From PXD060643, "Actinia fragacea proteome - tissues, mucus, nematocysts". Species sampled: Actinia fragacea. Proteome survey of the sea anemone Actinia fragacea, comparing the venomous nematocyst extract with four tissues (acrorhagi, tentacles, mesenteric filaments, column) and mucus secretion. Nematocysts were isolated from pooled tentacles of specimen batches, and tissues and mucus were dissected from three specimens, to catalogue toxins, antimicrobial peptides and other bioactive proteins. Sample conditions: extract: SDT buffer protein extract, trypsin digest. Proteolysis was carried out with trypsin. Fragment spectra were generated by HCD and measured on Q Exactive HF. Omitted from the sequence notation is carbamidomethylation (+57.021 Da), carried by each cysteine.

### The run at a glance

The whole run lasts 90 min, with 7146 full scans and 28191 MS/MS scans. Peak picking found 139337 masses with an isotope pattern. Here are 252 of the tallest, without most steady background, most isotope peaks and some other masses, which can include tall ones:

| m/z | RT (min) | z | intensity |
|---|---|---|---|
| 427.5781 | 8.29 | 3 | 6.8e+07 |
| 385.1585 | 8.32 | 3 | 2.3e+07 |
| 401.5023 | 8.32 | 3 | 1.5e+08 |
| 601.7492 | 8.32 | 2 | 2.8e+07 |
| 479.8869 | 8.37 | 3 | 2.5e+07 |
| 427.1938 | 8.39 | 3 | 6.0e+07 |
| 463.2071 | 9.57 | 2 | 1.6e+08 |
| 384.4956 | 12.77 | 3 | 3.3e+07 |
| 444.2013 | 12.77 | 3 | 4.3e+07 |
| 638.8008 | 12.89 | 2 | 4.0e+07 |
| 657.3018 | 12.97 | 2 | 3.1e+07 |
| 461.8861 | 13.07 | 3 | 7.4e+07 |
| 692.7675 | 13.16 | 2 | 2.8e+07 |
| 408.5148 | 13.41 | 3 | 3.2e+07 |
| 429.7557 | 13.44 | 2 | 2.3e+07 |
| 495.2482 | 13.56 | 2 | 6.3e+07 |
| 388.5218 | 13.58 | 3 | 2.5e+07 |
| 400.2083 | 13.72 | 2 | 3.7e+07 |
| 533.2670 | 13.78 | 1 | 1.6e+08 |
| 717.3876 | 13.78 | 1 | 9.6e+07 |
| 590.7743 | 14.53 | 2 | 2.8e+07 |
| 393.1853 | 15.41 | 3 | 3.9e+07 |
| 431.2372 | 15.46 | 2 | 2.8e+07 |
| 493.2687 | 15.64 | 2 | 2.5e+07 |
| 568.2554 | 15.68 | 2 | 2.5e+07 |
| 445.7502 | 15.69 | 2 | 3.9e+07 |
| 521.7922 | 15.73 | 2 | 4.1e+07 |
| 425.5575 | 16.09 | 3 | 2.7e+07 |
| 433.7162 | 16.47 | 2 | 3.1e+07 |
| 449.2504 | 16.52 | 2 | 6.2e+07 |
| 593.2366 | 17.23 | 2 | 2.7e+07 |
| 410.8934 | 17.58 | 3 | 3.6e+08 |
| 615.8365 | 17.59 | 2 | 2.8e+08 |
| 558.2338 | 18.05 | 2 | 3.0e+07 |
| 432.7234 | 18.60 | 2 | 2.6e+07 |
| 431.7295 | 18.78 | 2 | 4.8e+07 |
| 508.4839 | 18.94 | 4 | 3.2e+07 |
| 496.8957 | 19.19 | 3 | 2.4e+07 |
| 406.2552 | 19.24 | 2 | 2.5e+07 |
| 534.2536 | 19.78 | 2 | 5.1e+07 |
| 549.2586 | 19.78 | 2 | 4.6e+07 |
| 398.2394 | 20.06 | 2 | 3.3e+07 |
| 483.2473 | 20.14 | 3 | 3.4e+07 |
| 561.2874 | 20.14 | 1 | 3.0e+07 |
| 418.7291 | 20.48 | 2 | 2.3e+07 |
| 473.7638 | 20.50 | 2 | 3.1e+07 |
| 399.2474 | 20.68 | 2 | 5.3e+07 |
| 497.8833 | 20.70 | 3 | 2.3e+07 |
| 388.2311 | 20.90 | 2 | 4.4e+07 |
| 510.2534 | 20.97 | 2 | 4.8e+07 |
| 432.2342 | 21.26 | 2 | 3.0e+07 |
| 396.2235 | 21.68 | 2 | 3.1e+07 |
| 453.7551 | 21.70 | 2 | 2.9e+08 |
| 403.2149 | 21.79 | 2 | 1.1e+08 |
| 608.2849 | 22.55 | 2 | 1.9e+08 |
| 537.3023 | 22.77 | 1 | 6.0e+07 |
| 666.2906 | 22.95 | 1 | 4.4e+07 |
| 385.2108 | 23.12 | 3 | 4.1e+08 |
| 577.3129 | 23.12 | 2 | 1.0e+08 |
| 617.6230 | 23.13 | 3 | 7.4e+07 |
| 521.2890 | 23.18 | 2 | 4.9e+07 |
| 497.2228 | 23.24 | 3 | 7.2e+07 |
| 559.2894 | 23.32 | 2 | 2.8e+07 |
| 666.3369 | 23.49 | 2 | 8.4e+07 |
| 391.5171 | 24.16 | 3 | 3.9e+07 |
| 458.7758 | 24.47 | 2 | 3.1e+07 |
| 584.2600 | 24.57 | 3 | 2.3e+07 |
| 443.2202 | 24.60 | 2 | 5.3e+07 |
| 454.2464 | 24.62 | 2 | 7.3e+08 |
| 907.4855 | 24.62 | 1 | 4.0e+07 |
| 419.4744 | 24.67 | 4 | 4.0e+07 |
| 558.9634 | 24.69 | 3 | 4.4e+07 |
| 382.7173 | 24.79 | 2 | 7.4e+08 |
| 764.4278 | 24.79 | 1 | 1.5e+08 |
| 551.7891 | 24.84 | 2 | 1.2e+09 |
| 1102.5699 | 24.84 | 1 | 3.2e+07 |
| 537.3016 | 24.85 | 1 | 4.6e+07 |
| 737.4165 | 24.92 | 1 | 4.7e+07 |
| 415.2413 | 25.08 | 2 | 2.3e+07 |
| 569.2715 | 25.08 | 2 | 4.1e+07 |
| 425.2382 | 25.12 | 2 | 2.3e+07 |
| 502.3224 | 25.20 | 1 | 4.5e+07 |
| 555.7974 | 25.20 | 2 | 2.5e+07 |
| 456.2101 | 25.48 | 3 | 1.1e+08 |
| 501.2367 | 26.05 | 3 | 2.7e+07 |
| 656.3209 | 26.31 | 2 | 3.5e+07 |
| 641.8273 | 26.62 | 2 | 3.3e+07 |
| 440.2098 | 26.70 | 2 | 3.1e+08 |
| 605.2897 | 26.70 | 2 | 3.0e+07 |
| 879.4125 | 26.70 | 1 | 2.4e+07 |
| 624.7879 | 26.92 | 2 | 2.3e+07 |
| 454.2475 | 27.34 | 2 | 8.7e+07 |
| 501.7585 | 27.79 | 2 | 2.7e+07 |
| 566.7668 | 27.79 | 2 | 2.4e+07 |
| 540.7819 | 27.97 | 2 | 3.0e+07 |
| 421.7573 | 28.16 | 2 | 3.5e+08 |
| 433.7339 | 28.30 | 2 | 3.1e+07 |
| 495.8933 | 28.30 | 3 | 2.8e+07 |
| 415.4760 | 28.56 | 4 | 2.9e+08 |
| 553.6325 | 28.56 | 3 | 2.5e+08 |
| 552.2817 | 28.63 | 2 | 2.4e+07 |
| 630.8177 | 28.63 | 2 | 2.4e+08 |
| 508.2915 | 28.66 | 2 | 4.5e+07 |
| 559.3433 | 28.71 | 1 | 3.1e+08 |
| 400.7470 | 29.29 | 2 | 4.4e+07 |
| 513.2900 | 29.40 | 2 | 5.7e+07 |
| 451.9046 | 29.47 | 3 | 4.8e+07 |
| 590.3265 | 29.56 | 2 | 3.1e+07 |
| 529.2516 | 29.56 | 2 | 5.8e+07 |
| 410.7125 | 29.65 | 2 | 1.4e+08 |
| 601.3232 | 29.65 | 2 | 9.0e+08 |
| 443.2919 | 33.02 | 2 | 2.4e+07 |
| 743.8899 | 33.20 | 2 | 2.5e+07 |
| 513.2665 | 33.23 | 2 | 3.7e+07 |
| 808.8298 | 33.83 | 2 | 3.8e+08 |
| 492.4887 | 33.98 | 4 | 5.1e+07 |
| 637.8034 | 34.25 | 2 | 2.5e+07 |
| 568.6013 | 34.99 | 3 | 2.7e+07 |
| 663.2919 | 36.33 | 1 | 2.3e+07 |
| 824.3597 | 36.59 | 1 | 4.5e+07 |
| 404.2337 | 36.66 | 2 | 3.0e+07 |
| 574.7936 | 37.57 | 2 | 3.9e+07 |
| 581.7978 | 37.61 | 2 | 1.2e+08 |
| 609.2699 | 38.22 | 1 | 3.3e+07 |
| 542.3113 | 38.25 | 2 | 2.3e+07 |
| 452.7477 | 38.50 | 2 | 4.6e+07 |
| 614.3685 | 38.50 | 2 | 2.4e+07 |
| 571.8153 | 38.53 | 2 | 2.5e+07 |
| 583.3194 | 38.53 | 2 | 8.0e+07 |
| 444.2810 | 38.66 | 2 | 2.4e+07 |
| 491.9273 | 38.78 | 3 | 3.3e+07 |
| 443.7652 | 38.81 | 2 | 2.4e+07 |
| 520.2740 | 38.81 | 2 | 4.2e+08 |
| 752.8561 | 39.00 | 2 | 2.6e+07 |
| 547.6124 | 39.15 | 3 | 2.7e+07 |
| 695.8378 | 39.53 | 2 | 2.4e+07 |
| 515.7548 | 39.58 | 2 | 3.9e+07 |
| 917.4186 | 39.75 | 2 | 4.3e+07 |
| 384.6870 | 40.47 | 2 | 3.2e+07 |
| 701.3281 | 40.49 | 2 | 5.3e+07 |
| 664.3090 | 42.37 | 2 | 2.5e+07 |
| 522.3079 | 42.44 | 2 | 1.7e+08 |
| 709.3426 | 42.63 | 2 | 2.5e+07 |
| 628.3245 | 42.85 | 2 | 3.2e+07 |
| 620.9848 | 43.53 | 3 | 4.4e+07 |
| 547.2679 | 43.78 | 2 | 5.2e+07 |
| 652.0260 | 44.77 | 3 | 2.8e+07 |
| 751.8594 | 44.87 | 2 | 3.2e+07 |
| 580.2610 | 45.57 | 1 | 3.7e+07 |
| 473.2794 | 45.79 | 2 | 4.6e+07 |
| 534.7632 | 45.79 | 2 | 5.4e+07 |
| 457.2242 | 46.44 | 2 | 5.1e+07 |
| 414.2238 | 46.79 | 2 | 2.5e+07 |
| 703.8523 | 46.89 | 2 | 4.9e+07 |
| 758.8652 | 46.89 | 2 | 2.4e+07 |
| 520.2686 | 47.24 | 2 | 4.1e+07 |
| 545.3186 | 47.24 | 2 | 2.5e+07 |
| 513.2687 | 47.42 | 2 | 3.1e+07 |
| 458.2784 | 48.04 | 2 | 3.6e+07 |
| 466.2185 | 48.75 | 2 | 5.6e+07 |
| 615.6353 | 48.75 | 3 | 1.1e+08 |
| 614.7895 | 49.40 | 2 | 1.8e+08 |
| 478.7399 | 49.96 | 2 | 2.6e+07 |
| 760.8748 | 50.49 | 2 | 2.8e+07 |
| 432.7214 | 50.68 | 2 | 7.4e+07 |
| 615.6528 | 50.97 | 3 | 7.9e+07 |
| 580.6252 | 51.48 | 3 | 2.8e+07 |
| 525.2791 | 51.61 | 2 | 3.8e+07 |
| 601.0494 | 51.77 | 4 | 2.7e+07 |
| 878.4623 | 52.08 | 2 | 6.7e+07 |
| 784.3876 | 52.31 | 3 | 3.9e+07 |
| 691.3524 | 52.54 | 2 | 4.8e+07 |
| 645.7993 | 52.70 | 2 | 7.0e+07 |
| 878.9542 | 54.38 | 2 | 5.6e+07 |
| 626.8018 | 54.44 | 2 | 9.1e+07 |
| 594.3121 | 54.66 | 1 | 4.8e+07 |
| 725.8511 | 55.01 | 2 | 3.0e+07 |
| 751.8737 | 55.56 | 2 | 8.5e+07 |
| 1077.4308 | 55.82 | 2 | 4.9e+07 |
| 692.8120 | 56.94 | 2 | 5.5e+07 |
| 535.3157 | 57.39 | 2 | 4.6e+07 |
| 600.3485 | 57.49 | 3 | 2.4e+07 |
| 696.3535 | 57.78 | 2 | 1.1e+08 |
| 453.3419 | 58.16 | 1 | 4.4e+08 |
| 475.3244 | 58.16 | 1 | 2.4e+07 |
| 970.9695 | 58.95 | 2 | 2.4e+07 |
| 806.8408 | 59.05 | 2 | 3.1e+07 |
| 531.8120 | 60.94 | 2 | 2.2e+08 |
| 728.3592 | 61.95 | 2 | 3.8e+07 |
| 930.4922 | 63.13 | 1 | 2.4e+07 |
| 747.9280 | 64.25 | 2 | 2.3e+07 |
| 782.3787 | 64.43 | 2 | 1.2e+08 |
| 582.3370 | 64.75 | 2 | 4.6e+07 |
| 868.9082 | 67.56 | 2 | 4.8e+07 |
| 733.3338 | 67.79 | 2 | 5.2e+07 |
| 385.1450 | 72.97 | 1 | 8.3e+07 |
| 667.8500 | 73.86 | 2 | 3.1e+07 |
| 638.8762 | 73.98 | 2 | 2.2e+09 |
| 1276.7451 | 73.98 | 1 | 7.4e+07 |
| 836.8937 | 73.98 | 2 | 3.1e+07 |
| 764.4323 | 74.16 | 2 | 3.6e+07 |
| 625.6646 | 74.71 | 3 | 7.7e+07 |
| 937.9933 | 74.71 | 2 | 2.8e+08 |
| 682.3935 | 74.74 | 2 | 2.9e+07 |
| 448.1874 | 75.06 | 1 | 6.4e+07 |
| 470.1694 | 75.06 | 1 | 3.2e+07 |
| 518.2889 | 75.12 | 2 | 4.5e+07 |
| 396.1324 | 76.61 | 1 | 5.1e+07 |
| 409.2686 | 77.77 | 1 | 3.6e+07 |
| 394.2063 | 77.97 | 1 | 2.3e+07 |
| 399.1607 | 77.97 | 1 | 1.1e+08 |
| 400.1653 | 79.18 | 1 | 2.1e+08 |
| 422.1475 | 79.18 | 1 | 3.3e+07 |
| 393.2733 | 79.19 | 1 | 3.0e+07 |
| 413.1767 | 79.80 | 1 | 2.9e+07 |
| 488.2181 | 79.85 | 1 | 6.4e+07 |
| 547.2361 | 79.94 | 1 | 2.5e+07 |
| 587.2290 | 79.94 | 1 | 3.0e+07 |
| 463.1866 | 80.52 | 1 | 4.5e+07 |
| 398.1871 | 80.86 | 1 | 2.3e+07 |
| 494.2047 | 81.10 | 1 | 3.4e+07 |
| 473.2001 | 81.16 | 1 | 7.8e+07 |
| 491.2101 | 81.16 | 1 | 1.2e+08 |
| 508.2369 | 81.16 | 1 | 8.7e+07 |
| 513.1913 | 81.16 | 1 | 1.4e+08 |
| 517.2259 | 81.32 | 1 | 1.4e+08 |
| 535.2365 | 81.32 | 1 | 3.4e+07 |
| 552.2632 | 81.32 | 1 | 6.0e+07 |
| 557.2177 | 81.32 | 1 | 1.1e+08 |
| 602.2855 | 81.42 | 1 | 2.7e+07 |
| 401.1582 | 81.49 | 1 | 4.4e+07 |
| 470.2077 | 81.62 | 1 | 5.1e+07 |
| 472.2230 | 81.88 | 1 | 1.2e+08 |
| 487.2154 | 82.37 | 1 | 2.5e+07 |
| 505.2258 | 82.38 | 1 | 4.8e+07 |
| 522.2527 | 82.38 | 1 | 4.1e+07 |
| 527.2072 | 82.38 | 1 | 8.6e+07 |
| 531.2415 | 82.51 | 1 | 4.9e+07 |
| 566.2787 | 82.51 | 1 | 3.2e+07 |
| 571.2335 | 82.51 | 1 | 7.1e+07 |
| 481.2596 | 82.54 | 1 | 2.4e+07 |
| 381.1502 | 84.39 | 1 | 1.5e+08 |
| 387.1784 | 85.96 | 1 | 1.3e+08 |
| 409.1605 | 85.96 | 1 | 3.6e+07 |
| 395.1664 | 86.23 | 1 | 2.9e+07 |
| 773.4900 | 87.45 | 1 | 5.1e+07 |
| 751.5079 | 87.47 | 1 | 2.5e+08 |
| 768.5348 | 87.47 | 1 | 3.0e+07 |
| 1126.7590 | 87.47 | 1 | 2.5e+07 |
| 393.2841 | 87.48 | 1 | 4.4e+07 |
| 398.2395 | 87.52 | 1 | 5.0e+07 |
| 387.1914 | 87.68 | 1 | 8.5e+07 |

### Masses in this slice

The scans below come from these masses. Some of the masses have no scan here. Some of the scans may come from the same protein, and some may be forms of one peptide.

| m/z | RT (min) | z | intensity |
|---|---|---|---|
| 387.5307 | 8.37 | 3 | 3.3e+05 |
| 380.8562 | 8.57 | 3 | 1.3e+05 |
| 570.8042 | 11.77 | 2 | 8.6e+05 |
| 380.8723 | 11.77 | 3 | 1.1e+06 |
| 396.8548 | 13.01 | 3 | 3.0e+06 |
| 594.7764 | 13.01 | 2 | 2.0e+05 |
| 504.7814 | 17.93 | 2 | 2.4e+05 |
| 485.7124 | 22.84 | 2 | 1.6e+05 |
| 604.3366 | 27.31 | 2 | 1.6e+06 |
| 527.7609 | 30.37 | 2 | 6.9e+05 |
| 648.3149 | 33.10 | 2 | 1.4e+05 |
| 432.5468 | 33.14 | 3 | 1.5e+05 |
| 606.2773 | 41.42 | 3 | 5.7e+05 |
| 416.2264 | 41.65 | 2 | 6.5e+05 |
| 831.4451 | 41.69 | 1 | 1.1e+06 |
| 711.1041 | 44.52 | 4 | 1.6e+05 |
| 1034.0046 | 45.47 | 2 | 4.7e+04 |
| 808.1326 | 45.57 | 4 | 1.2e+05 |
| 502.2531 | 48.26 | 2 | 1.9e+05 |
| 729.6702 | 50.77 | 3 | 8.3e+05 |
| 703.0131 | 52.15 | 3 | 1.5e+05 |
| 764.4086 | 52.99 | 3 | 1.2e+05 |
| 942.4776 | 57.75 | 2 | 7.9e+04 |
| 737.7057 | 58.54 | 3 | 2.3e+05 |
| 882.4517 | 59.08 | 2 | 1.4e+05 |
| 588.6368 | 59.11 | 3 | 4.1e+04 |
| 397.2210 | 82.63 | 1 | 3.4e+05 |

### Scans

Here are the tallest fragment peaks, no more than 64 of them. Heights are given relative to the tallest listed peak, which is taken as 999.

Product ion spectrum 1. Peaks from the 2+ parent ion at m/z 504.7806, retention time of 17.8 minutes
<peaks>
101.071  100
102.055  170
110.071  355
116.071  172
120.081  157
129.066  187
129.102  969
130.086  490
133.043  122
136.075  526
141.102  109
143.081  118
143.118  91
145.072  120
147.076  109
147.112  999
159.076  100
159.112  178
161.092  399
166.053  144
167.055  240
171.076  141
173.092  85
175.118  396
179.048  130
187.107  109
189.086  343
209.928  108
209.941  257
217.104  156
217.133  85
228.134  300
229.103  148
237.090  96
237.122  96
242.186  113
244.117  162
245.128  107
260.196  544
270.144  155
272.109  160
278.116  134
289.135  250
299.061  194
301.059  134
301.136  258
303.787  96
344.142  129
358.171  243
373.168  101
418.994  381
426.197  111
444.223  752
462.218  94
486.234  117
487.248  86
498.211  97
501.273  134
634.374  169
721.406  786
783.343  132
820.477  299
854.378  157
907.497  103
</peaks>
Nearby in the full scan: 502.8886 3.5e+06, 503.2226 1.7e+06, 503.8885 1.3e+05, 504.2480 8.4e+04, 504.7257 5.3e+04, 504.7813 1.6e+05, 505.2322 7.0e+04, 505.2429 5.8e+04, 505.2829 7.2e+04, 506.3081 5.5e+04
Best hit: TSVSSSTVIK
How sure: near certain, 99%
Alternative assignments: none close
Protein: Disco-interacting protein 2-like (LOC116290062, A0A6P8HBB4, Actinia tenebrosa)
Fragment matches:
129.10 → y1-H2O
130.09 → y1-NH3
147.11 → y1
161.09 → a2
171.08 → b2-H2O
189.09 → b2
242.19 → y2-H2O
260.20 → y2
270.14 → b3-H2O
462.22 → b5
634.37 → y6
721.41 → y7
820.48 → y8

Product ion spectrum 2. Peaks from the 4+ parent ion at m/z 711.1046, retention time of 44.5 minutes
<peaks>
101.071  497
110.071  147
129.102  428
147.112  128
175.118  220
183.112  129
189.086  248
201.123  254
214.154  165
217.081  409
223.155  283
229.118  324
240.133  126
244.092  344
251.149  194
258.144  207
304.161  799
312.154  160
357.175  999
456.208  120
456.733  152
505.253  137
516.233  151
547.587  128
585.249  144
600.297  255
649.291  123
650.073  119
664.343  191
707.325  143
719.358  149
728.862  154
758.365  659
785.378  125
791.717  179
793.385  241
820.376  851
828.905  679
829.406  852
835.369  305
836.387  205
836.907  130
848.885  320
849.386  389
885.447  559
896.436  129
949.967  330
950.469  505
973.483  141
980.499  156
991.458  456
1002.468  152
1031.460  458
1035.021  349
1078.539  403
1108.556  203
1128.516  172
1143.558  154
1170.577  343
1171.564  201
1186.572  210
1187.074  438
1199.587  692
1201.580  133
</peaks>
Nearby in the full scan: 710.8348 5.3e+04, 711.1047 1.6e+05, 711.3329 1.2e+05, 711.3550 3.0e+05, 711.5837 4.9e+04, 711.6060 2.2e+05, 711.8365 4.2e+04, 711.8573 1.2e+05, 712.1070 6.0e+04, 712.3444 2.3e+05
Best hit: LDQISESGLEIAQ[Deamidated]EKPESKPEIDER
How sure: near certain, 99%
Alternative assignments: none close
Protein: Spectrin beta chain (LOC116290061, A0A6P8HCV3, Actinia tenebrosa)
Fragment matches:
101.07 → imm(Q)
175.12 → y1
201.12 → a2
229.12 → b2
240.13 → internal SGL-H2O
258.14 → internal SGL
304.16 → y2
357.18 → b3
600.30 → y10++
664.34 → y11++
719.36 → y19+++
728.86 → y12++
758.37 → y6
793.39 → y13++
828.91 → y14++
829.41 → y14++ M+1
885.45 → y15++
949.97 → y16++
950.47 → y16++ M+1
973.48 → y8
1035.02 → y18++
1078.54 → y19++
1186.57 → y21++
1187.07 → y21++ M+1
1199.59 → y10

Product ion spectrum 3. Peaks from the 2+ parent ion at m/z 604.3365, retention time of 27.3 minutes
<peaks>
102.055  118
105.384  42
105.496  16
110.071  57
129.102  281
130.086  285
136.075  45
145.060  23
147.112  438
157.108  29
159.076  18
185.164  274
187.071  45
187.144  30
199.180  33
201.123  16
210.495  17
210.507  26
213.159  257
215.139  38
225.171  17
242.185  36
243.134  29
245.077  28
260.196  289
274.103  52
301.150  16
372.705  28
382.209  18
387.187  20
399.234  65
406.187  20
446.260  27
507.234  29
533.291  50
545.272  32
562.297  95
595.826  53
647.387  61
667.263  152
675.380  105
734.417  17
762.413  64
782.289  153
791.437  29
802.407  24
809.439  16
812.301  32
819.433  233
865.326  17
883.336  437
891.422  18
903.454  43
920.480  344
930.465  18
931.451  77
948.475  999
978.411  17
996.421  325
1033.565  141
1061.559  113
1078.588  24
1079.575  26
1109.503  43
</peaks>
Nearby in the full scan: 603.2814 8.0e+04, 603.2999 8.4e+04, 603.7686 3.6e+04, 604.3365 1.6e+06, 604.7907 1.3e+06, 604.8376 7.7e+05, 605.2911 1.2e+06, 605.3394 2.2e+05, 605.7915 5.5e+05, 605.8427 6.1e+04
Best hit: RIEYISGEIK
How sure: near certain, 99%
Alternative assignments: none close
Protein: Prefoldin subunit 6-like (LOC116308233, A0A6P8J478, Actinia tenebrosa)
Fragment matches:
102.06 → imm(E)
129.10 → y1-H2O
130.09 → y1-NH3
136.08 → imm(Y)
145.06 → internal SG
147.11 → y1
159.08 → internal GE-CO
187.07 → internal GE
201.12 → internal IS
215.14 → internal IE-CO
242.19 → y2-H2O
243.13 → internal IE
260.20 → y2
274.10 → internal SGE
372.71 → b6-H2O++
382.21 → b3-NH3
387.19 → internal ISGE
399.23 → b3
446.26 → y4
533.29 → y5
545.27 → b4-NH3
562.30 → b4
595.83 → parent-NH3++
647.39 → a5
675.38 → b5
734.42 → a6
762.41 → b6
791.44 → a7
802.41 → b7-NH3
809.44 → y7
819.43 → b7
920.48 → a8
930.47 → b8-H2O
931.45 → b8-NH3
948.48 → b8
1033.57 → a9
1061.56 → b9

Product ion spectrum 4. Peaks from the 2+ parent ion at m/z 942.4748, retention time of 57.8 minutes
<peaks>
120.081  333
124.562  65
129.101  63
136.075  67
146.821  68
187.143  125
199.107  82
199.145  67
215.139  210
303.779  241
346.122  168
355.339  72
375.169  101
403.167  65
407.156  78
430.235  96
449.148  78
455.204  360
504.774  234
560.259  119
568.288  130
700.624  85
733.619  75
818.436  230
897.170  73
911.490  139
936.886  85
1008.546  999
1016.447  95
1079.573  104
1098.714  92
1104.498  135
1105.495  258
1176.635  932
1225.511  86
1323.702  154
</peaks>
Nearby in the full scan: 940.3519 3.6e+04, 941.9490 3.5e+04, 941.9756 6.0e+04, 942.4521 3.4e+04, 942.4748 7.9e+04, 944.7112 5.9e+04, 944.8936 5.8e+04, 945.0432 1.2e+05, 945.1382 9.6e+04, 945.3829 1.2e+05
Best hit: TLTEDFPAPPPEISNVR isolated at M+1
How sure: very likely, 90%
Alternative assignments: none close
Protein: Disco-interacting protein 2-like (LOC116290062, A0A6P8HBB4, Actinia tenebrosa)
Fragment matches:
120.08 → imm(F)
187.14 → a2
215.14 → b2
346.12 → internal TED
504.77 → y9++
560.26 → b5
911.49 → y8
1008.55 → y9
1079.57 → y10
1176.64 → y11
1323.70 → y12

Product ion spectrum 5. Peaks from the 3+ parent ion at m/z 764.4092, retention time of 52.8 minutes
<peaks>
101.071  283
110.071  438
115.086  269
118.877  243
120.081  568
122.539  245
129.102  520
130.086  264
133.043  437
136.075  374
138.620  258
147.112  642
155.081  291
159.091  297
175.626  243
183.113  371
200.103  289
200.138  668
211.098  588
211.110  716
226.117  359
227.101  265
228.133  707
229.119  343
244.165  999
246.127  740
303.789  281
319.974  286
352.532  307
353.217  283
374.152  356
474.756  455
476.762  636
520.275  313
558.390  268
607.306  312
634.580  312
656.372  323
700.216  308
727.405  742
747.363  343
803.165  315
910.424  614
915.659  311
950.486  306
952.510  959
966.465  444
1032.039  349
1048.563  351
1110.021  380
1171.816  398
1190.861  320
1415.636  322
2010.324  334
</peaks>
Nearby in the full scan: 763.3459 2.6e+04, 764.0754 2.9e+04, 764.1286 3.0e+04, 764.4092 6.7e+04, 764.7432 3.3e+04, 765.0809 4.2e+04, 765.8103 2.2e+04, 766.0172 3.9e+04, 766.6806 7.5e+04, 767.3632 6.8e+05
Best hit: QVGIFGVHQVCLPQAAGAAAAPK isolated at M+1
How sure: very likely, 90%
Alternative assignments: none close
Protein: Dickkopf-related protein 3-like (LOC116298078, A0A6P8I128, Actinia tenebrosa)
Fragment matches:
101.07 → a1
110.07 → imm(H)
120.08 → imm(F)
129.10 → y1-H2O
130.09 → y1-NH3
133.04 → imm(C(cam))
147.11 → y1
200.10 → internal QA
200.14 → a2
211.11 → b2-NH3
226.12 → internal PQ
228.13 → b2
244.17 → y2
474.76 → b9-H2O++
476.76 → y11++
656.37 → y8
727.41 → y9
952.51 → y11
1032.04 → y21++
1048.56 → b10-NH3

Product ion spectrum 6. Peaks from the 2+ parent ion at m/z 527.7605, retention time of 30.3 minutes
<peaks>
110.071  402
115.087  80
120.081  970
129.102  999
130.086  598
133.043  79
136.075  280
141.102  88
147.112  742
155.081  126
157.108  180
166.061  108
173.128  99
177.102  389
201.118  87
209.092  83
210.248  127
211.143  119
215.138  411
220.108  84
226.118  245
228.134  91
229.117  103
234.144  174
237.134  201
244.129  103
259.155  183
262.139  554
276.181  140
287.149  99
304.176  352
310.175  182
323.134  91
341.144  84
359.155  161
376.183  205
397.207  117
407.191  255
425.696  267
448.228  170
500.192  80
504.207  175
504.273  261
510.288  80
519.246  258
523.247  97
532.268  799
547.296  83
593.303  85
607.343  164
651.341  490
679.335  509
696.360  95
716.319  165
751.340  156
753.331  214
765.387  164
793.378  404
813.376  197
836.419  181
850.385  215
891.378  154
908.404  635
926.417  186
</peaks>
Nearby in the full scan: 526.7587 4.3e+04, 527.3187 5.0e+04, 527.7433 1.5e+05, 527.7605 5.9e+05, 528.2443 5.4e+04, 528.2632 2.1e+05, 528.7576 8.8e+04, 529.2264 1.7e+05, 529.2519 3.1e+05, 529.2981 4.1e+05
Best hit: RFPMFNDK
How sure: near certain, 99%
Alternative assignments: none close
Protein: Skeletal aspartic acid-rich protein 2-like isoform X1 (LOC116300756, A0A6P8IFK8, Actinia tenebrosa)
Fragment matches:
120.08 → imm(F)
129.10 → y1-H2O
130.09 → y1-NH3
147.11 → y1
244.13 → y2-H2O
262.14 → y2
276.18 → a2
287.15 → b2-NH3
304.18 → b2
359.16 → y3-NH3
376.18 → y3
504.27 → a4
519.25 → parent-NH3++
523.25 → y4
532.27 → b4
651.34 → a5
679.34 → b5
751.34 → y6
765.39 → a6
793.38 → b6
891.38 → b7-NH3
908.40 → b7

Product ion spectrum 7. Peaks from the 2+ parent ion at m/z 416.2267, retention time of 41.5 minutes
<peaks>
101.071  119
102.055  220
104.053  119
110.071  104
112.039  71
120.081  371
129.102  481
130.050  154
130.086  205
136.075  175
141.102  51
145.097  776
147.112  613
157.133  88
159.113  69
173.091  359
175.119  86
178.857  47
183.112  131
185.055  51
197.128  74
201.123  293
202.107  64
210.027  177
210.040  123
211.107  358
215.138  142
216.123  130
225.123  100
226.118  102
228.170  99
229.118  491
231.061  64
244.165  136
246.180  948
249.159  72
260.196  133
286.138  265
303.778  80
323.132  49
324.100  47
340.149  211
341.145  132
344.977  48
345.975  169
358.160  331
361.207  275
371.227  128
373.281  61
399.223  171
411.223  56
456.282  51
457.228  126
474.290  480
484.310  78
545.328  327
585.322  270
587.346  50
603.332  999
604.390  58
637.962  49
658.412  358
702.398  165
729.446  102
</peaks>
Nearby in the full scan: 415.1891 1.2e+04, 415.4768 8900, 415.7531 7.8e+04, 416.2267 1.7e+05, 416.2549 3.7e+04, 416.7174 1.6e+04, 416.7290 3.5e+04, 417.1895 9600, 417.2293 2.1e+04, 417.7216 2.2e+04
Best hit: [Acetyl]-SVEIDVK
How sure: very likely, 95%
Alternative assignments: none close
Protein: Spectrin beta chain (LOC116290061, A0A6P8HCV3, Actinia tenebrosa)
Fragment matches:
102.06 → a1
129.10 → y1-H2O
130.05 → b1
130.09 → y1-NH3
147.11 → y1
201.12 → a2
211.11 → b2-H2O
228.17 → y2-H2O
229.12 → b2
246.18 → y2
340.15 → b3-H2O
358.16 → b3
361.21 → y3
456.28 → y4-H2O
457.23 → internal VEID
474.29 → y4
585.32 → y5-H2O
603.33 → y5
702.40 → y6

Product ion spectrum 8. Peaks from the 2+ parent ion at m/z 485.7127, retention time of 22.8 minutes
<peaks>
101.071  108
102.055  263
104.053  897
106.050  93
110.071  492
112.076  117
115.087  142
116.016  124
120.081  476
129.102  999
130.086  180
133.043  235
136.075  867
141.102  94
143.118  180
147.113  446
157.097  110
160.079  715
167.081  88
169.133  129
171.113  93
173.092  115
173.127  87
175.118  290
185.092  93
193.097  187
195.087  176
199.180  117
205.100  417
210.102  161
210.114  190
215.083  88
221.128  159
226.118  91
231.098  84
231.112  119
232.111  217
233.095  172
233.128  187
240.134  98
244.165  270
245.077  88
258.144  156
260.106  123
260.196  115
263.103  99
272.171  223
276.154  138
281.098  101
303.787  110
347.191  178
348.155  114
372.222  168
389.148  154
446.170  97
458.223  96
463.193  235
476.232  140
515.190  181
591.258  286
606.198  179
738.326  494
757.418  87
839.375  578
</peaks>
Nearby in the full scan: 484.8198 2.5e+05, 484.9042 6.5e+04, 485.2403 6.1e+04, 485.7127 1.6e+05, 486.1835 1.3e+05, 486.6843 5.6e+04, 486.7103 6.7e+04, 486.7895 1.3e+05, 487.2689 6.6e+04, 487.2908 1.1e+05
Best hit: MTFDEAEK
How sure: near certain, 99%
Alternative assignments: none close
Protein: Catalase (LOC116300772, A0A6P8IFP3, Actinia tenebrosa)
Fragment matches:
102.06 → imm(E)
104.05 → imm(M)
120.08 → imm(F)
129.10 → y1-H2O
130.09 → y1-NH3
147.11 → y1
205.10 → a2
215.08 → b2-H2O
233.10 → b2
258.14 → y2-H2O
276.15 → y2
347.19 → y3
458.22 → y4-H2O
476.23 → y4
591.26 → y5
738.33 → y6
839.38 → y7

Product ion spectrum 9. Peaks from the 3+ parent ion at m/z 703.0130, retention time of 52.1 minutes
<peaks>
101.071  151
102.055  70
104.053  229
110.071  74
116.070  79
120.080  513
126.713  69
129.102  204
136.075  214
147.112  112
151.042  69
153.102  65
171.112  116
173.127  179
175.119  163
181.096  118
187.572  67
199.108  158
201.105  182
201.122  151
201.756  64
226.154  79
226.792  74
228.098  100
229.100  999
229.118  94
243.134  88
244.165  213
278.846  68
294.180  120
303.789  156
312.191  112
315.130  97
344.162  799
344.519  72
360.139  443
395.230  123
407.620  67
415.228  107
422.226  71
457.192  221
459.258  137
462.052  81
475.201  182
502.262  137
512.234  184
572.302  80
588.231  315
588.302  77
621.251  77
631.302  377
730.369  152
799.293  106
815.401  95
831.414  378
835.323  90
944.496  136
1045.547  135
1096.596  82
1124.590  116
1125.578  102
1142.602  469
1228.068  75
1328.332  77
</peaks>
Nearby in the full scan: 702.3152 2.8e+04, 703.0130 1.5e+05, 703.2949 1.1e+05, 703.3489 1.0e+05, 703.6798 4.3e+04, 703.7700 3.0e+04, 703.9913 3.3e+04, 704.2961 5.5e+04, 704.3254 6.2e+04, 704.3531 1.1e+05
Best hit: not identified

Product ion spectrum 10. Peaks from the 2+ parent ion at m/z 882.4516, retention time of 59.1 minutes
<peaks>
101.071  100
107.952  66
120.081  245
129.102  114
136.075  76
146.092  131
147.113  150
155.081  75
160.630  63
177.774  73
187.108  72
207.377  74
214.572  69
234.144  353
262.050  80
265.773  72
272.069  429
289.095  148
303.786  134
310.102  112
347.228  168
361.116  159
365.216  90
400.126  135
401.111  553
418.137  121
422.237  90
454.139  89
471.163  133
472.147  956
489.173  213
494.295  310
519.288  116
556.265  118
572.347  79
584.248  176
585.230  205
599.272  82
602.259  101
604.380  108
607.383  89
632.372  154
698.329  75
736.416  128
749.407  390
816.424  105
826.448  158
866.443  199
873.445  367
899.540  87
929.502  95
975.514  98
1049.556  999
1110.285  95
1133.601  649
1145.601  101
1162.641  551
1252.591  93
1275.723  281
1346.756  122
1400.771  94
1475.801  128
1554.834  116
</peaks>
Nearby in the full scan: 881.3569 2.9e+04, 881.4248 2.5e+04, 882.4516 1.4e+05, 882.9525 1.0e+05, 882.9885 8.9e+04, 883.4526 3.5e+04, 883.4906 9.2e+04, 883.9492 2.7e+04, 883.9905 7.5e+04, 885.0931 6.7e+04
Best hit: QCEALLGQQELFLSK
How sure: near certain, 99%
Alternative assignments: none close
Protein: Spectrin beta chain (LOC116290061, A0A6P8HCV3, Actinia tenebrosa)
Fragment matches:
101.07 → a1
120.08 → imm(F)
129.10 → y1-H2O
147.11 → y1
234.14 → y2
272.07 → b2-NH3
289.10 → b2
347.23 → y3
361.12 → internal CEA
400.13 → b3-H2O
401.11 → b3-NH3
418.14 → b3
471.16 → b4-H2O
472.15 → b4-NH3
489.17 → b4
494.30 → y4
584.25 → b5-H2O
585.23 → b5-NH3
602.26 → b5
607.38 → y5
736.42 → y6
873.45 → parent-H2O++
975.51 → y8-NH3
1049.56 → y9
1162.64 → y10
1252.59 → b11-H2O
1275.72 → y11
1346.76 → y12
1475.80 → y13

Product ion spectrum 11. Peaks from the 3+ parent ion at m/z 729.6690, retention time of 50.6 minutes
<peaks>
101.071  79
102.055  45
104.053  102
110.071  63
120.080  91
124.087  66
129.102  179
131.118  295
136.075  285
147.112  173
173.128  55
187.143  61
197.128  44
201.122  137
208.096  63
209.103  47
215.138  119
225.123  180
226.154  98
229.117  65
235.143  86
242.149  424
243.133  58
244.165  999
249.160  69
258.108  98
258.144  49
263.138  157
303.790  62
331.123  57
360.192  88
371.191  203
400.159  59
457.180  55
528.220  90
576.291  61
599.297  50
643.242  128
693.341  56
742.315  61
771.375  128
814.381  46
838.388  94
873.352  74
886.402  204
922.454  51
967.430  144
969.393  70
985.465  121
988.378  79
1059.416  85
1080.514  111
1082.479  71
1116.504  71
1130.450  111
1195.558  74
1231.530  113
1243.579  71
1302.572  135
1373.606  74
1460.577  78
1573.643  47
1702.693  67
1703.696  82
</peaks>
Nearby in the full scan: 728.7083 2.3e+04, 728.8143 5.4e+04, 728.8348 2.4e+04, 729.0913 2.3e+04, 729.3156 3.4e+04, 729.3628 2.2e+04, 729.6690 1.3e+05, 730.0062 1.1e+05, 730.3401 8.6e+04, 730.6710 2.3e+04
Best hit: LQELDSQAADMVDAGHFDPK
How sure: near certain, 99%
Alternative assignments: none close
Protein: Spectrin beta chain (LOC116290061, A0A6P8HCV3, Actinia tenebrosa)
Fragment matches:
101.07 → imm(Q)
102.06 → imm(E)
104.05 → imm(M)
110.07 → imm(H)
120.08 → imm(F)
129.10 → y1-H2O
147.11 → y1
201.12 → internal LD-CO
215.14 → internal EL-CO
225.12 → b2-NH3
226.15 → y2-H2O
229.12 → internal LD
242.15 → b2
243.13 → internal EL
244.17 → y2
258.11 → internal QE
331.12 → internal DSQ
371.19 → b3
400.16 → internal HFD
457.18 → internal GHFD
599.30 → b5
771.38 → y7
814.38 → b7
886.40 → y8
985.47 → y9
1116.50 → y10
1231.53 → y11
1302.57 → y12
1373.61 → y13

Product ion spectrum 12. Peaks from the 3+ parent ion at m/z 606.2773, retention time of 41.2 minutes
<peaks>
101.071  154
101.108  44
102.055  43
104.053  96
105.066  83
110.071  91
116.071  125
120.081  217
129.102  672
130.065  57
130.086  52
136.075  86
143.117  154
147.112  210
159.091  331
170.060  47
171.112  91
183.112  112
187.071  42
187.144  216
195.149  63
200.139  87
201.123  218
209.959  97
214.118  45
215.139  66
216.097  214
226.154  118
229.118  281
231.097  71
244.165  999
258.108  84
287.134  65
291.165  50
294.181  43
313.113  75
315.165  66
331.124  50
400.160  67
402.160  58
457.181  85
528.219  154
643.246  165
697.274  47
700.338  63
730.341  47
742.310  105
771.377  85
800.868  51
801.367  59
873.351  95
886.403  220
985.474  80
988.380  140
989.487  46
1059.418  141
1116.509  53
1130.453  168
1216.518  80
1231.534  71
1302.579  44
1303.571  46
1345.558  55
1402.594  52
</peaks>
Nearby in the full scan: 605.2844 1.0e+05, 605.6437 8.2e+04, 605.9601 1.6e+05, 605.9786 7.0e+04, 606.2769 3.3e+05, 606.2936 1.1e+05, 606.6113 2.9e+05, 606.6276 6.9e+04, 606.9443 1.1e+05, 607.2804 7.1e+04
Compared with scan 11, this peptide measures about 370.18 Da lighter. Shared peaks include that scan's y1, y2, y7, y8, y9, y10, y11 and y12. Moved by the same mass: scan 11's b5 to 229.12 (b2 here).
Best hit: LDSQAADMVDAGHFDPK
How sure: near certain, 99%
Alternative assignments: none close
Protein: Spectrin beta chain (LOC116290061, A0A6P8HCV3, Actinia tenebrosa)
Fragment matches:
101.07 → imm(Q)
101.11 → imm(K)
104.05 → imm(M)
110.07 → imm(H)
120.08 → imm(F)
129.10 → y1-H2O
130.09 → y1-NH3
147.11 → y1
201.12 → a2
226.15 → y2-H2O
229.12 → b2
244.17 → y2
258.11 → internal AAD
287.13 → internal SQA
313.11 → internal DSQ-H2O
331.12 → internal DSQ
400.16 → internal HFD
402.16 → internal DSQA
457.18 → internal GHFD
700.34 → y6
771.38 → y7
886.40 → y8
985.47 → y9
1116.51 → y10
1231.53 → y11
1302.58 → y12

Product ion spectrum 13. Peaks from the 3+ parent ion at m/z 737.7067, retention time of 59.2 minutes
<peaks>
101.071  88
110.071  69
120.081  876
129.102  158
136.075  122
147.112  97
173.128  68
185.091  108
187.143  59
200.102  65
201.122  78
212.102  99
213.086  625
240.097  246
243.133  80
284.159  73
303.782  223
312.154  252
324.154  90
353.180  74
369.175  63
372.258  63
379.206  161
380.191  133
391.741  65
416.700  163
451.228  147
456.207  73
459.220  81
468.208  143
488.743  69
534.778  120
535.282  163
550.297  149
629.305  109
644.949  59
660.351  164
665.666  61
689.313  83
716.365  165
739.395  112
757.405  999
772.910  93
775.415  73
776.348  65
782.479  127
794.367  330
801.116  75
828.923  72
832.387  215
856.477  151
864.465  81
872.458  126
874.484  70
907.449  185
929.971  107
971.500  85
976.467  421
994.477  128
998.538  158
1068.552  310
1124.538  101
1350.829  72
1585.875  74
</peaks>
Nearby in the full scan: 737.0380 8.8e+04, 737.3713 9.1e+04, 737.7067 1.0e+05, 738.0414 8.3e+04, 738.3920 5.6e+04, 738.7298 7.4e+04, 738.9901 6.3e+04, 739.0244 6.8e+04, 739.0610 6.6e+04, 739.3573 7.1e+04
Best hit: [Gln->pyro-Glu]-QQLDAQLTENNVVKEELEK
How sure: near certain, 99%
Alternative assignments: none close
Protein: Prefoldin subunit 6-like (LOC116308233, A0A6P8J478, Actinia tenebrosa)
Fragment matches:
101.07 → imm(Q)
129.10 → y1-H2O
147.11 → y1
212.10 → a2
240.10 → b2
353.18 → b3
379.21 → y6-H2O++
468.21 → b4
716.37 → y12++
757.41 → y6-H2O
772.91 → y13++
775.42 → y6
856.48 → y7-H2O
872.46 → y15++
874.48 → y7
929.97 → y16++

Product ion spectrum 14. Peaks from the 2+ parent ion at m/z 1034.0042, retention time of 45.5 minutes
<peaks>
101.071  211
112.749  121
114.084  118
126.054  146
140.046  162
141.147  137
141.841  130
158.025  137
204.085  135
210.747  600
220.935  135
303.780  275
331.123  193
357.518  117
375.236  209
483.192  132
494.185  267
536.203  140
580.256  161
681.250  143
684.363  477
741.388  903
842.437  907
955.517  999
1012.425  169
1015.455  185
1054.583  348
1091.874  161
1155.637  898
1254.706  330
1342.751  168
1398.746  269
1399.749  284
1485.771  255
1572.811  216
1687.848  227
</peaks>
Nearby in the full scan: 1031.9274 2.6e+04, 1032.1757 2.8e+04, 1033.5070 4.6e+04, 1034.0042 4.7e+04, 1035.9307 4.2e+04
Best hit: YSQDSSGSVTVITGPPDVTR isolated at M+1
How sure: near certain, 99%
Alternative assignments: none close
Protein: Disco-interacting protein 2-like (LOC116290062, A0A6P8HBB4, Actinia tenebrosa)
Fragment matches:
101.07 → imm(Q)
331.12 → internal SQD
375.24 → y3
494.19 → b4
684.36 → y6
741.39 → y7
842.44 → y8
955.52 → y9
1012.43 → b10
1054.58 → y10
1155.64 → y11
1254.71 → y12
1398.75 → y14
1399.75 → y14 M+1
1485.77 → y15
1572.81 → y16
1687.85 → y17

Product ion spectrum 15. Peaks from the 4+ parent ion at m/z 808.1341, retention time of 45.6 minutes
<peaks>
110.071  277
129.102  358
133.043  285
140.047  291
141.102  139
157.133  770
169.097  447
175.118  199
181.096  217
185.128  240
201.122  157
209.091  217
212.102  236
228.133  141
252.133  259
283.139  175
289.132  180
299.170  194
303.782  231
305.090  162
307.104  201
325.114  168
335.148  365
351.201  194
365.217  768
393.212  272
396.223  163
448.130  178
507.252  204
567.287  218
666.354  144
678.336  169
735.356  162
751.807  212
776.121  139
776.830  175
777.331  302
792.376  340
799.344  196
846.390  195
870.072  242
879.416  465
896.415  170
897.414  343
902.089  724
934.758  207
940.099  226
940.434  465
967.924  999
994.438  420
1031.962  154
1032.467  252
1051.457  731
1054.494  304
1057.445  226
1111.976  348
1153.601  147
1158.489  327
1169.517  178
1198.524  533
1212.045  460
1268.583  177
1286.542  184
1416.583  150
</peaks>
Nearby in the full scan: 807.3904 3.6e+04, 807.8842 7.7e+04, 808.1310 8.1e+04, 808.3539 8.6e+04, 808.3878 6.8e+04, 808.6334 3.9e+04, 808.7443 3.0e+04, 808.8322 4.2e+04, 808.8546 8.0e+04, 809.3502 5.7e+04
Best hit: EPAINPAISICKPGLDEHQTCGPYNQYR isolated at M+1
How sure: very likely, 90%
Alternative assignments: none close
Protein: Dickkopf-related protein 3-like (LOC116298078, A0A6P8I128, Actinia tenebrosa)
Fragment matches:
110.07 → imm(H)
133.04 → imm(C(cam))
175.12 → y1
209.09 → b2-H2O
283.14 → internal NPA
299.17 → internal AIN
393.21 → b4-H2O
396.22 → internal PAIN
507.25 → b5-H2O
776.83 → y12++
777.33 → y12++ M+1
897.41 → y7
902.09 → y23+++
940.10 → y24+++
940.43 → y24+++ M+1
967.92 → y16++
1031.96 → y17++
1032.47 → y17++ M+1
1057.45 → y8
1111.98 → y18++
1158.49 → y9
1212.05 → y20++
1268.58 → y21++
1286.54 → y10

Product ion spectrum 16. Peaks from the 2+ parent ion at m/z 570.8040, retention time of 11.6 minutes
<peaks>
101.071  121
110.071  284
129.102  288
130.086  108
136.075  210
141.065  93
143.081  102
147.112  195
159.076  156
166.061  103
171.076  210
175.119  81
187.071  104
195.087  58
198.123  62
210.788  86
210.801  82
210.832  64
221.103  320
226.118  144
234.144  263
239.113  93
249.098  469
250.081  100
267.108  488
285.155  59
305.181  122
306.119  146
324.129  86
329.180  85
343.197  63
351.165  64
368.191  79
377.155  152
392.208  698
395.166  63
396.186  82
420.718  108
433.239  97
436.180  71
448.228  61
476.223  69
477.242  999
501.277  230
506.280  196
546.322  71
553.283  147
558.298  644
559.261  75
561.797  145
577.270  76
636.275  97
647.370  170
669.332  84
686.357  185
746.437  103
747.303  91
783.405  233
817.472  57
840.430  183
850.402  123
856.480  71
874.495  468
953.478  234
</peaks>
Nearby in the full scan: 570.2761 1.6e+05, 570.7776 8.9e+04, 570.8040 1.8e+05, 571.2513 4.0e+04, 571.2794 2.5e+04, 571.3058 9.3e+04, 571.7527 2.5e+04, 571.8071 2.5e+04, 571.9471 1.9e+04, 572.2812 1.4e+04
Best hit: EHGAVTLQASK
How sure: near certain, 99%
Alternative assignments: none close
Protein: Profilin (LOC116295971, A0A6P8HWP0, Actinia tenebrosa)
Fragment matches:
101.07 → imm(Q)
110.07 → imm(H)
129.10 → y1-H2O
130.09 → y1-NH3
147.11 → y1
234.14 → y2
239.11 → a2
249.10 → b2-H2O
267.11 → b2
305.18 → y3
306.12 → b3-H2O
324.13 → b3
329.18 → internal GAVT
343.20 → internal TLQ
377.16 → b4-H2O
395.17 → b4
433.24 → y4
476.22 → b5-H2O
506.28 → y10++
546.32 → y5
561.80 → parent-H2O++
577.27 → b6-H2O
647.37 → y6
746.44 → y7
817.47 → y8
856.48 → y9-H2O
874.50 → y9

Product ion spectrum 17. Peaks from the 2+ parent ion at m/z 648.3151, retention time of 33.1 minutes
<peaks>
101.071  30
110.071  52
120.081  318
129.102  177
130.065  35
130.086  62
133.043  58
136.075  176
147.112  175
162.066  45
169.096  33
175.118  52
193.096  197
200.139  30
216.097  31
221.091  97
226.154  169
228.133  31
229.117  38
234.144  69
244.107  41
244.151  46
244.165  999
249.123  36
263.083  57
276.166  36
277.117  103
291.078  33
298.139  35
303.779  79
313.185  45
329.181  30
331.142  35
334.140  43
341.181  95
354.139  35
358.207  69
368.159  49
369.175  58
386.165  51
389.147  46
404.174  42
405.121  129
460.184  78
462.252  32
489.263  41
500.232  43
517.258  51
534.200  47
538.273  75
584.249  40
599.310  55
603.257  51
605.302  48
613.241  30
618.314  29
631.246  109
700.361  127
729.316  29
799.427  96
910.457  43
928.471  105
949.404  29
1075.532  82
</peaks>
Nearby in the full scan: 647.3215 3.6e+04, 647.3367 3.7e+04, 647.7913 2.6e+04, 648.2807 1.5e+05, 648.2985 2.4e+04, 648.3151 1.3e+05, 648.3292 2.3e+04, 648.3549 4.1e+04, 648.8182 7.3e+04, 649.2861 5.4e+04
Best hit: GYFEVTHDISK
How sure: near certain, 99%
Alternative assignments: none close
Protein: Catalase (LOC116300772, A0A6P8IFP3, Actinia tenebrosa)
Fragment matches:
110.07 → imm(H)
120.08 → imm(F)
129.10 → y1-H2O
130.09 → y1-NH3
136.08 → imm(Y)
147.11 → y1
193.10 → a2
221.09 → b2
234.14 → y2
354.14 → internal THD
368.16 → b3
462.25 → y4
538.27 → y9++
599.31 → y5
700.36 → y6
799.43 → y7
910.46 → y8-H2O
928.47 → y8
949.40 → b8
1075.53 → y9

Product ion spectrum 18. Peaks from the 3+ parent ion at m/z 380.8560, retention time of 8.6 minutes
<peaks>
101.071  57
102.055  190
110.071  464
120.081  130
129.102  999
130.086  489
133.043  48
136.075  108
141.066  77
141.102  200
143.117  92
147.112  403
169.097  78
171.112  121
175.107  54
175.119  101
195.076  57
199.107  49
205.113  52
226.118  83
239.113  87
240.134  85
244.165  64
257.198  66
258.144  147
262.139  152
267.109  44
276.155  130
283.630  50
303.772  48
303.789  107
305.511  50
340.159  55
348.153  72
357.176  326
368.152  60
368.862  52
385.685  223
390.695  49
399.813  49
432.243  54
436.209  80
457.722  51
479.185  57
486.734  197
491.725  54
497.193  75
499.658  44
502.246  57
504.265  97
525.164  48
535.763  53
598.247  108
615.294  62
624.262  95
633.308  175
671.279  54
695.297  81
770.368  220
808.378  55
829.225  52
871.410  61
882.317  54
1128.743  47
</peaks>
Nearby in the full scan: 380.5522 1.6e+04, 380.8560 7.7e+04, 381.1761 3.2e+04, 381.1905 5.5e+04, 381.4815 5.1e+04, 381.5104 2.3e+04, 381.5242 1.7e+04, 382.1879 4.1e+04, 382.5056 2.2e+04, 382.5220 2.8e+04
Best hit: APTTHEEIDK
How sure: near certain, 99%
Alternative assignments: none close
Protein: Splicing factor 3B subunit 1 (LOC116293217, A0A6P8HJB8, Actinia tenebrosa)
Fragment matches:
102.06 → imm(E)
110.07 → imm(H)
129.10 → y1-H2O
130.09 → y1-NH3
141.10 → a2
147.11 → y1
169.10 → b2
262.14 → y2
340.16 → internal TTH
357.18 → y9+++
368.15 → internal THE
385.69 → y6++
436.21 → y7++
486.73 → y8++
504.27 → y4
615.29 → y5-H2O
633.31 → y5
695.30 → internal PTTHEE
770.37 → y6
871.41 → y7

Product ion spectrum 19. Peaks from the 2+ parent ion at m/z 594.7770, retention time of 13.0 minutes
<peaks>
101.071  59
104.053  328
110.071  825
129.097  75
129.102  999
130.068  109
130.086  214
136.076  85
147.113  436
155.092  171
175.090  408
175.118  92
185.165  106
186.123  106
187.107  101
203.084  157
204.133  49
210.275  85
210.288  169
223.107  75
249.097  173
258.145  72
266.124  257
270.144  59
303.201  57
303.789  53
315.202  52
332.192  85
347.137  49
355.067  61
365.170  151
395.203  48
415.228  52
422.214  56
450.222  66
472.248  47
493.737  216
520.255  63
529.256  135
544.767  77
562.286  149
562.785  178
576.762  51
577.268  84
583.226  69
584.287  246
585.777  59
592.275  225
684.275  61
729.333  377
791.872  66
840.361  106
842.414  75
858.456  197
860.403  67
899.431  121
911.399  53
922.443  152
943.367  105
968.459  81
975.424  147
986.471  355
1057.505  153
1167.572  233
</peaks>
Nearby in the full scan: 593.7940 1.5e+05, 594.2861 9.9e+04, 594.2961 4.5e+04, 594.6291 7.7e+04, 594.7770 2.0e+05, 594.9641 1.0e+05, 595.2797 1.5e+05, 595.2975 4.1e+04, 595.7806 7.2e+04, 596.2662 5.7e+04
Best hit: MASGIHCEGVK
How sure: near certain, 99%
Alternative assignments: none close
Protein: Profilin (LOC116295971, A0A6P8HWP0, Actinia tenebrosa)
Fragment matches:
104.05 → imm(M)
110.07 → imm(H)
129.10 → y1-H2O
130.09 → y1-NH3
147.11 → y1
175.09 → a2
203.08 → b2
258.15 → internal SGI
303.20 → y3
347.14 → b4
365.17 → y6++
395.20 → internal SGIH
450.22 → y8++
493.74 → y9++
520.26 → y10-H2O++
529.26 → y10++
585.78 → parent-H2O++
592.28 → y5
729.33 → y6
842.41 → y7
899.43 → y8
943.37 → b9
968.46 → y9-H2O
986.47 → y9
1057.51 → y10

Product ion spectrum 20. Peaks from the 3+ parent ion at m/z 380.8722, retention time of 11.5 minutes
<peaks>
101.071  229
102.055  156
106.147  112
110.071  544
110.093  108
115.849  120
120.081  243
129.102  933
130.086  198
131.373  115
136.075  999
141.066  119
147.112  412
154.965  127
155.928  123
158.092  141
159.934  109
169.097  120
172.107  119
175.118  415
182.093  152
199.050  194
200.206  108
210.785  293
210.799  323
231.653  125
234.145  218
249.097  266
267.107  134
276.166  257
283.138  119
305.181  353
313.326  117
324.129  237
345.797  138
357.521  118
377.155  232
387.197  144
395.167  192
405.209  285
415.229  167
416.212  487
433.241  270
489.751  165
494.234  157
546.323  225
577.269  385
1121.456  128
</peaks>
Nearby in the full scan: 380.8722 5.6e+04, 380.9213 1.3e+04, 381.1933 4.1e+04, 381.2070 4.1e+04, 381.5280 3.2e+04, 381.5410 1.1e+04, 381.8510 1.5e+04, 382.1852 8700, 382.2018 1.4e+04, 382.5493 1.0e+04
Same neutral mass as scan 16, at another charge and at about the same time. Shared peaks include that scan's b2, b3, b4, y1, y2, y3, y4 and y5.
Best hit: EHGAVTLQASK
How sure: near certain, 99%
Alternative assignments: none close
Protein: Profilin (LOC116295971, A0A6P8HWP0, Actinia tenebrosa)
Fragment matches:
101.07 → imm(Q)
102.06 → a1
110.07 → imm(H)
129.10 → y1-H2O
130.09 → y1-NH3
147.11 → y1
234.15 → y2
249.10 → b2-H2O
267.11 → b2
305.18 → y3
324.13 → b3
377.16 → b4-H2O
395.17 → b4
415.23 → y4-H2O
416.21 → y4-NH3
433.24 → y4
494.23 → b5
546.32 → y5
577.27 → b6-H2O

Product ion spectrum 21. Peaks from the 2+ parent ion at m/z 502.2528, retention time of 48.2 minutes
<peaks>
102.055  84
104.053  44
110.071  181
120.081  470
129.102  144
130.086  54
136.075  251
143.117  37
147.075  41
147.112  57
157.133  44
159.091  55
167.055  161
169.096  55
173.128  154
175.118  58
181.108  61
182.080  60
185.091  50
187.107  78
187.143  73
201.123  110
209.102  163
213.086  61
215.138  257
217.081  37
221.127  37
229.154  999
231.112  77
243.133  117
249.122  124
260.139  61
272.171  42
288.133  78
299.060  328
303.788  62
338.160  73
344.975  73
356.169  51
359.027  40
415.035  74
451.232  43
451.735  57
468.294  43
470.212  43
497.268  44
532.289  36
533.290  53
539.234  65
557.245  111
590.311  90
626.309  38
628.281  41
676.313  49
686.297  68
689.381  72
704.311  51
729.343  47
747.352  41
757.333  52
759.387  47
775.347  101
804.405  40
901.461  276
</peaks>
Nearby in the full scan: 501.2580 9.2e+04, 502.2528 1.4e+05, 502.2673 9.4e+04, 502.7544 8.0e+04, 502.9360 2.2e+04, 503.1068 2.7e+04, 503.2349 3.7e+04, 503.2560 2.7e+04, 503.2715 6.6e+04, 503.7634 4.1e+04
Best hit: HAFNSFAPL
How sure: near certain, 99%
Alternative assignments: none close
Protein: Skeletal aspartic acid-rich protein 2-like isoform X1 (LOC116300756, A0A6P8IFK8, Actinia tenebrosa)
Fragment matches:
110.07 → imm(H)
120.08 → imm(F)
181.11 → a2
209.10 → b2
229.15 → y2
338.16 → b3-H2O
356.17 → b3
470.21 → b4
539.23 → b5-H2O
557.25 → b5
676.31 → a6
686.30 → b6-H2O
704.31 → b6
747.35 → a7
757.33 → b7-H2O
775.35 → b7

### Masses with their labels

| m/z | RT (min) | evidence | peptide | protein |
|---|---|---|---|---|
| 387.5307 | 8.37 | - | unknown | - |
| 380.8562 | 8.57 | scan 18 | APTTHEEIDK | Splicing factor 3B subunit 1 (A0A6P8HJB8) |
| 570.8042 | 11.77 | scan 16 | EHGAVTLQASK | Profilin (A0A6P8HWP0) |
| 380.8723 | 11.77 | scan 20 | EHGAVTLQASK | Profilin (A0A6P8HWP0) |
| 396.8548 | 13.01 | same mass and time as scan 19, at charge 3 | MASGIHCEGVK | Profilin (A0A6P8HWP0) |
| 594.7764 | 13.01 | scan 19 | MASGIHCEGVK | Profilin (A0A6P8HWP0) |
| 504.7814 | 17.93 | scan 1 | TSVSSSTVIK | Disco-interacting protein 2-like (A0A6P8HBB4) |
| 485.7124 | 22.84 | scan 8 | MTFDEAEK | Catalase (A0A6P8IFP3) |
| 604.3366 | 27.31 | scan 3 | RIEYISGEIK | Prefoldin subunit 6-like (A0A6P8J478) |
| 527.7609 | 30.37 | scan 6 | RFPMFNDK | Skeletal aspartic acid-rich protein 2-like isoform X1 (A0A6P8IFK8) |
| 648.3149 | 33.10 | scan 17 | GYFEVTHDISK | Catalase (A0A6P8IFP3) |
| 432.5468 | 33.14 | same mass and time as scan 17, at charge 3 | GYFEVTHDISK | Catalase (A0A6P8IFP3) |
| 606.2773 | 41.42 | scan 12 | LDSQAADMVDAGHFDPK | Spectrin beta chain (A0A6P8HCV3) |
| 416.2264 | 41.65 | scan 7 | [Acetyl]-SVEIDVK | Spectrin beta chain (A0A6P8HCV3) |
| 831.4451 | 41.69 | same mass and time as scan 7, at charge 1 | [Acetyl]-SVEIDVK | Spectrin beta chain (A0A6P8HCV3) |
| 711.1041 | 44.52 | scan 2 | LDQISESGLEIAQ[Deamidated]EKPESKPEIDER | Spectrin beta chain (A0A6P8HCV3) |
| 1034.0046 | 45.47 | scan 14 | YSQDSSGSVTVITGPPDVTR isolated at M+1 | Disco-interacting protein 2-like (A0A6P8HBB4) |
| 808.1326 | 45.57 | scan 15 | EPAINPAISICKPGLDEHQTCGPYNQYR isolated at M+1 | Dickkopf-related protein 3-like (A0A6P8I128) |
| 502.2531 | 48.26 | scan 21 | HAFNSFAPL | Skeletal aspartic acid-rich protein 2-like isoform X1 (A0A6P8IFK8) |
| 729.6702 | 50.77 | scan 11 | LQELDSQAADMVDAGHFDPK | Spectrin beta chain (A0A6P8HCV3) |
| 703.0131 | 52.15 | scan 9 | unknown | - |
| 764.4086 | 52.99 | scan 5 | QVGIFGVHQVCLPQAAGAAAAPK isolated at M+1 | Dickkopf-related protein 3-like (A0A6P8I128) |
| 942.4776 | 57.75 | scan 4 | TLTEDFPAPPPEISNVR isolated at M+1 | Disco-interacting protein 2-like (A0A6P8HBB4) |
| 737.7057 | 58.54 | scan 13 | [Gln->pyro-Glu]-QQLDAQLTENNVVKEELEK | Prefoldin subunit 6-like (A0A6P8J478) |
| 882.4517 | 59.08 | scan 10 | QCEALLGQQELFLSK | Spectrin beta chain (A0A6P8HCV3) |
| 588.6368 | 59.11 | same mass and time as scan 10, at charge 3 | QCEALLGQQELFLSK | Spectrin beta chain (A0A6P8HCV3) |
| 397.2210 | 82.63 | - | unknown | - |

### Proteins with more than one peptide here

- Scans 1, 4 and 14: 3 peptides of Disco-interacting protein 2-like (LOC116290062, A0A6P8HBB4, Actinia tenebrosa). These scans cover residues 116-125 and 211-247 of its 1586 residues.
- Scans 2, 7, 10, 11 and 12: 5 peptides of Spectrin beta chain (LOC116290061, A0A6P8HCV3, Actinia tenebrosa). These scans cover residues 2-8, 1225-1239, 1375-1399 and 1481-1500 of its 2363 residues.
- Scans 3 and 13: 2 peptides of Prefoldin subunit 6-like (LOC116308233, A0A6P8J478, Actinia tenebrosa). These scans cover residues 34-52 and 82-91 of its 129 residues.
- Scans 5 and 15: 2 peptides of Dickkopf-related protein 3-like (LOC116298078, A0A6P8I128, Actinia tenebrosa). These scans cover residues 120-147 and 170-192 of its 209 residues.
- Scans 6 and 21: 2 peptides of Skeletal aspartic acid-rich protein 2-like isoform X1 (LOC116300756, A0A6P8IFK8, Actinia tenebrosa). These scans cover residues 88-96 and 260-267 of its 322 residues.
- Scans 8 and 17: 2 peptides of Catalase (LOC116300772, A0A6P8IFP3, Actinia tenebrosa). These scans cover residues 80-90 and 281-288 of its 509 residues.
- Scans 16, 19 and 20: 2 peptides of Profilin (LOC116295971, A0A6P8HWP0, Actinia tenebrosa). These scans cover residues 69-79 and 97-107 of its 140 residues.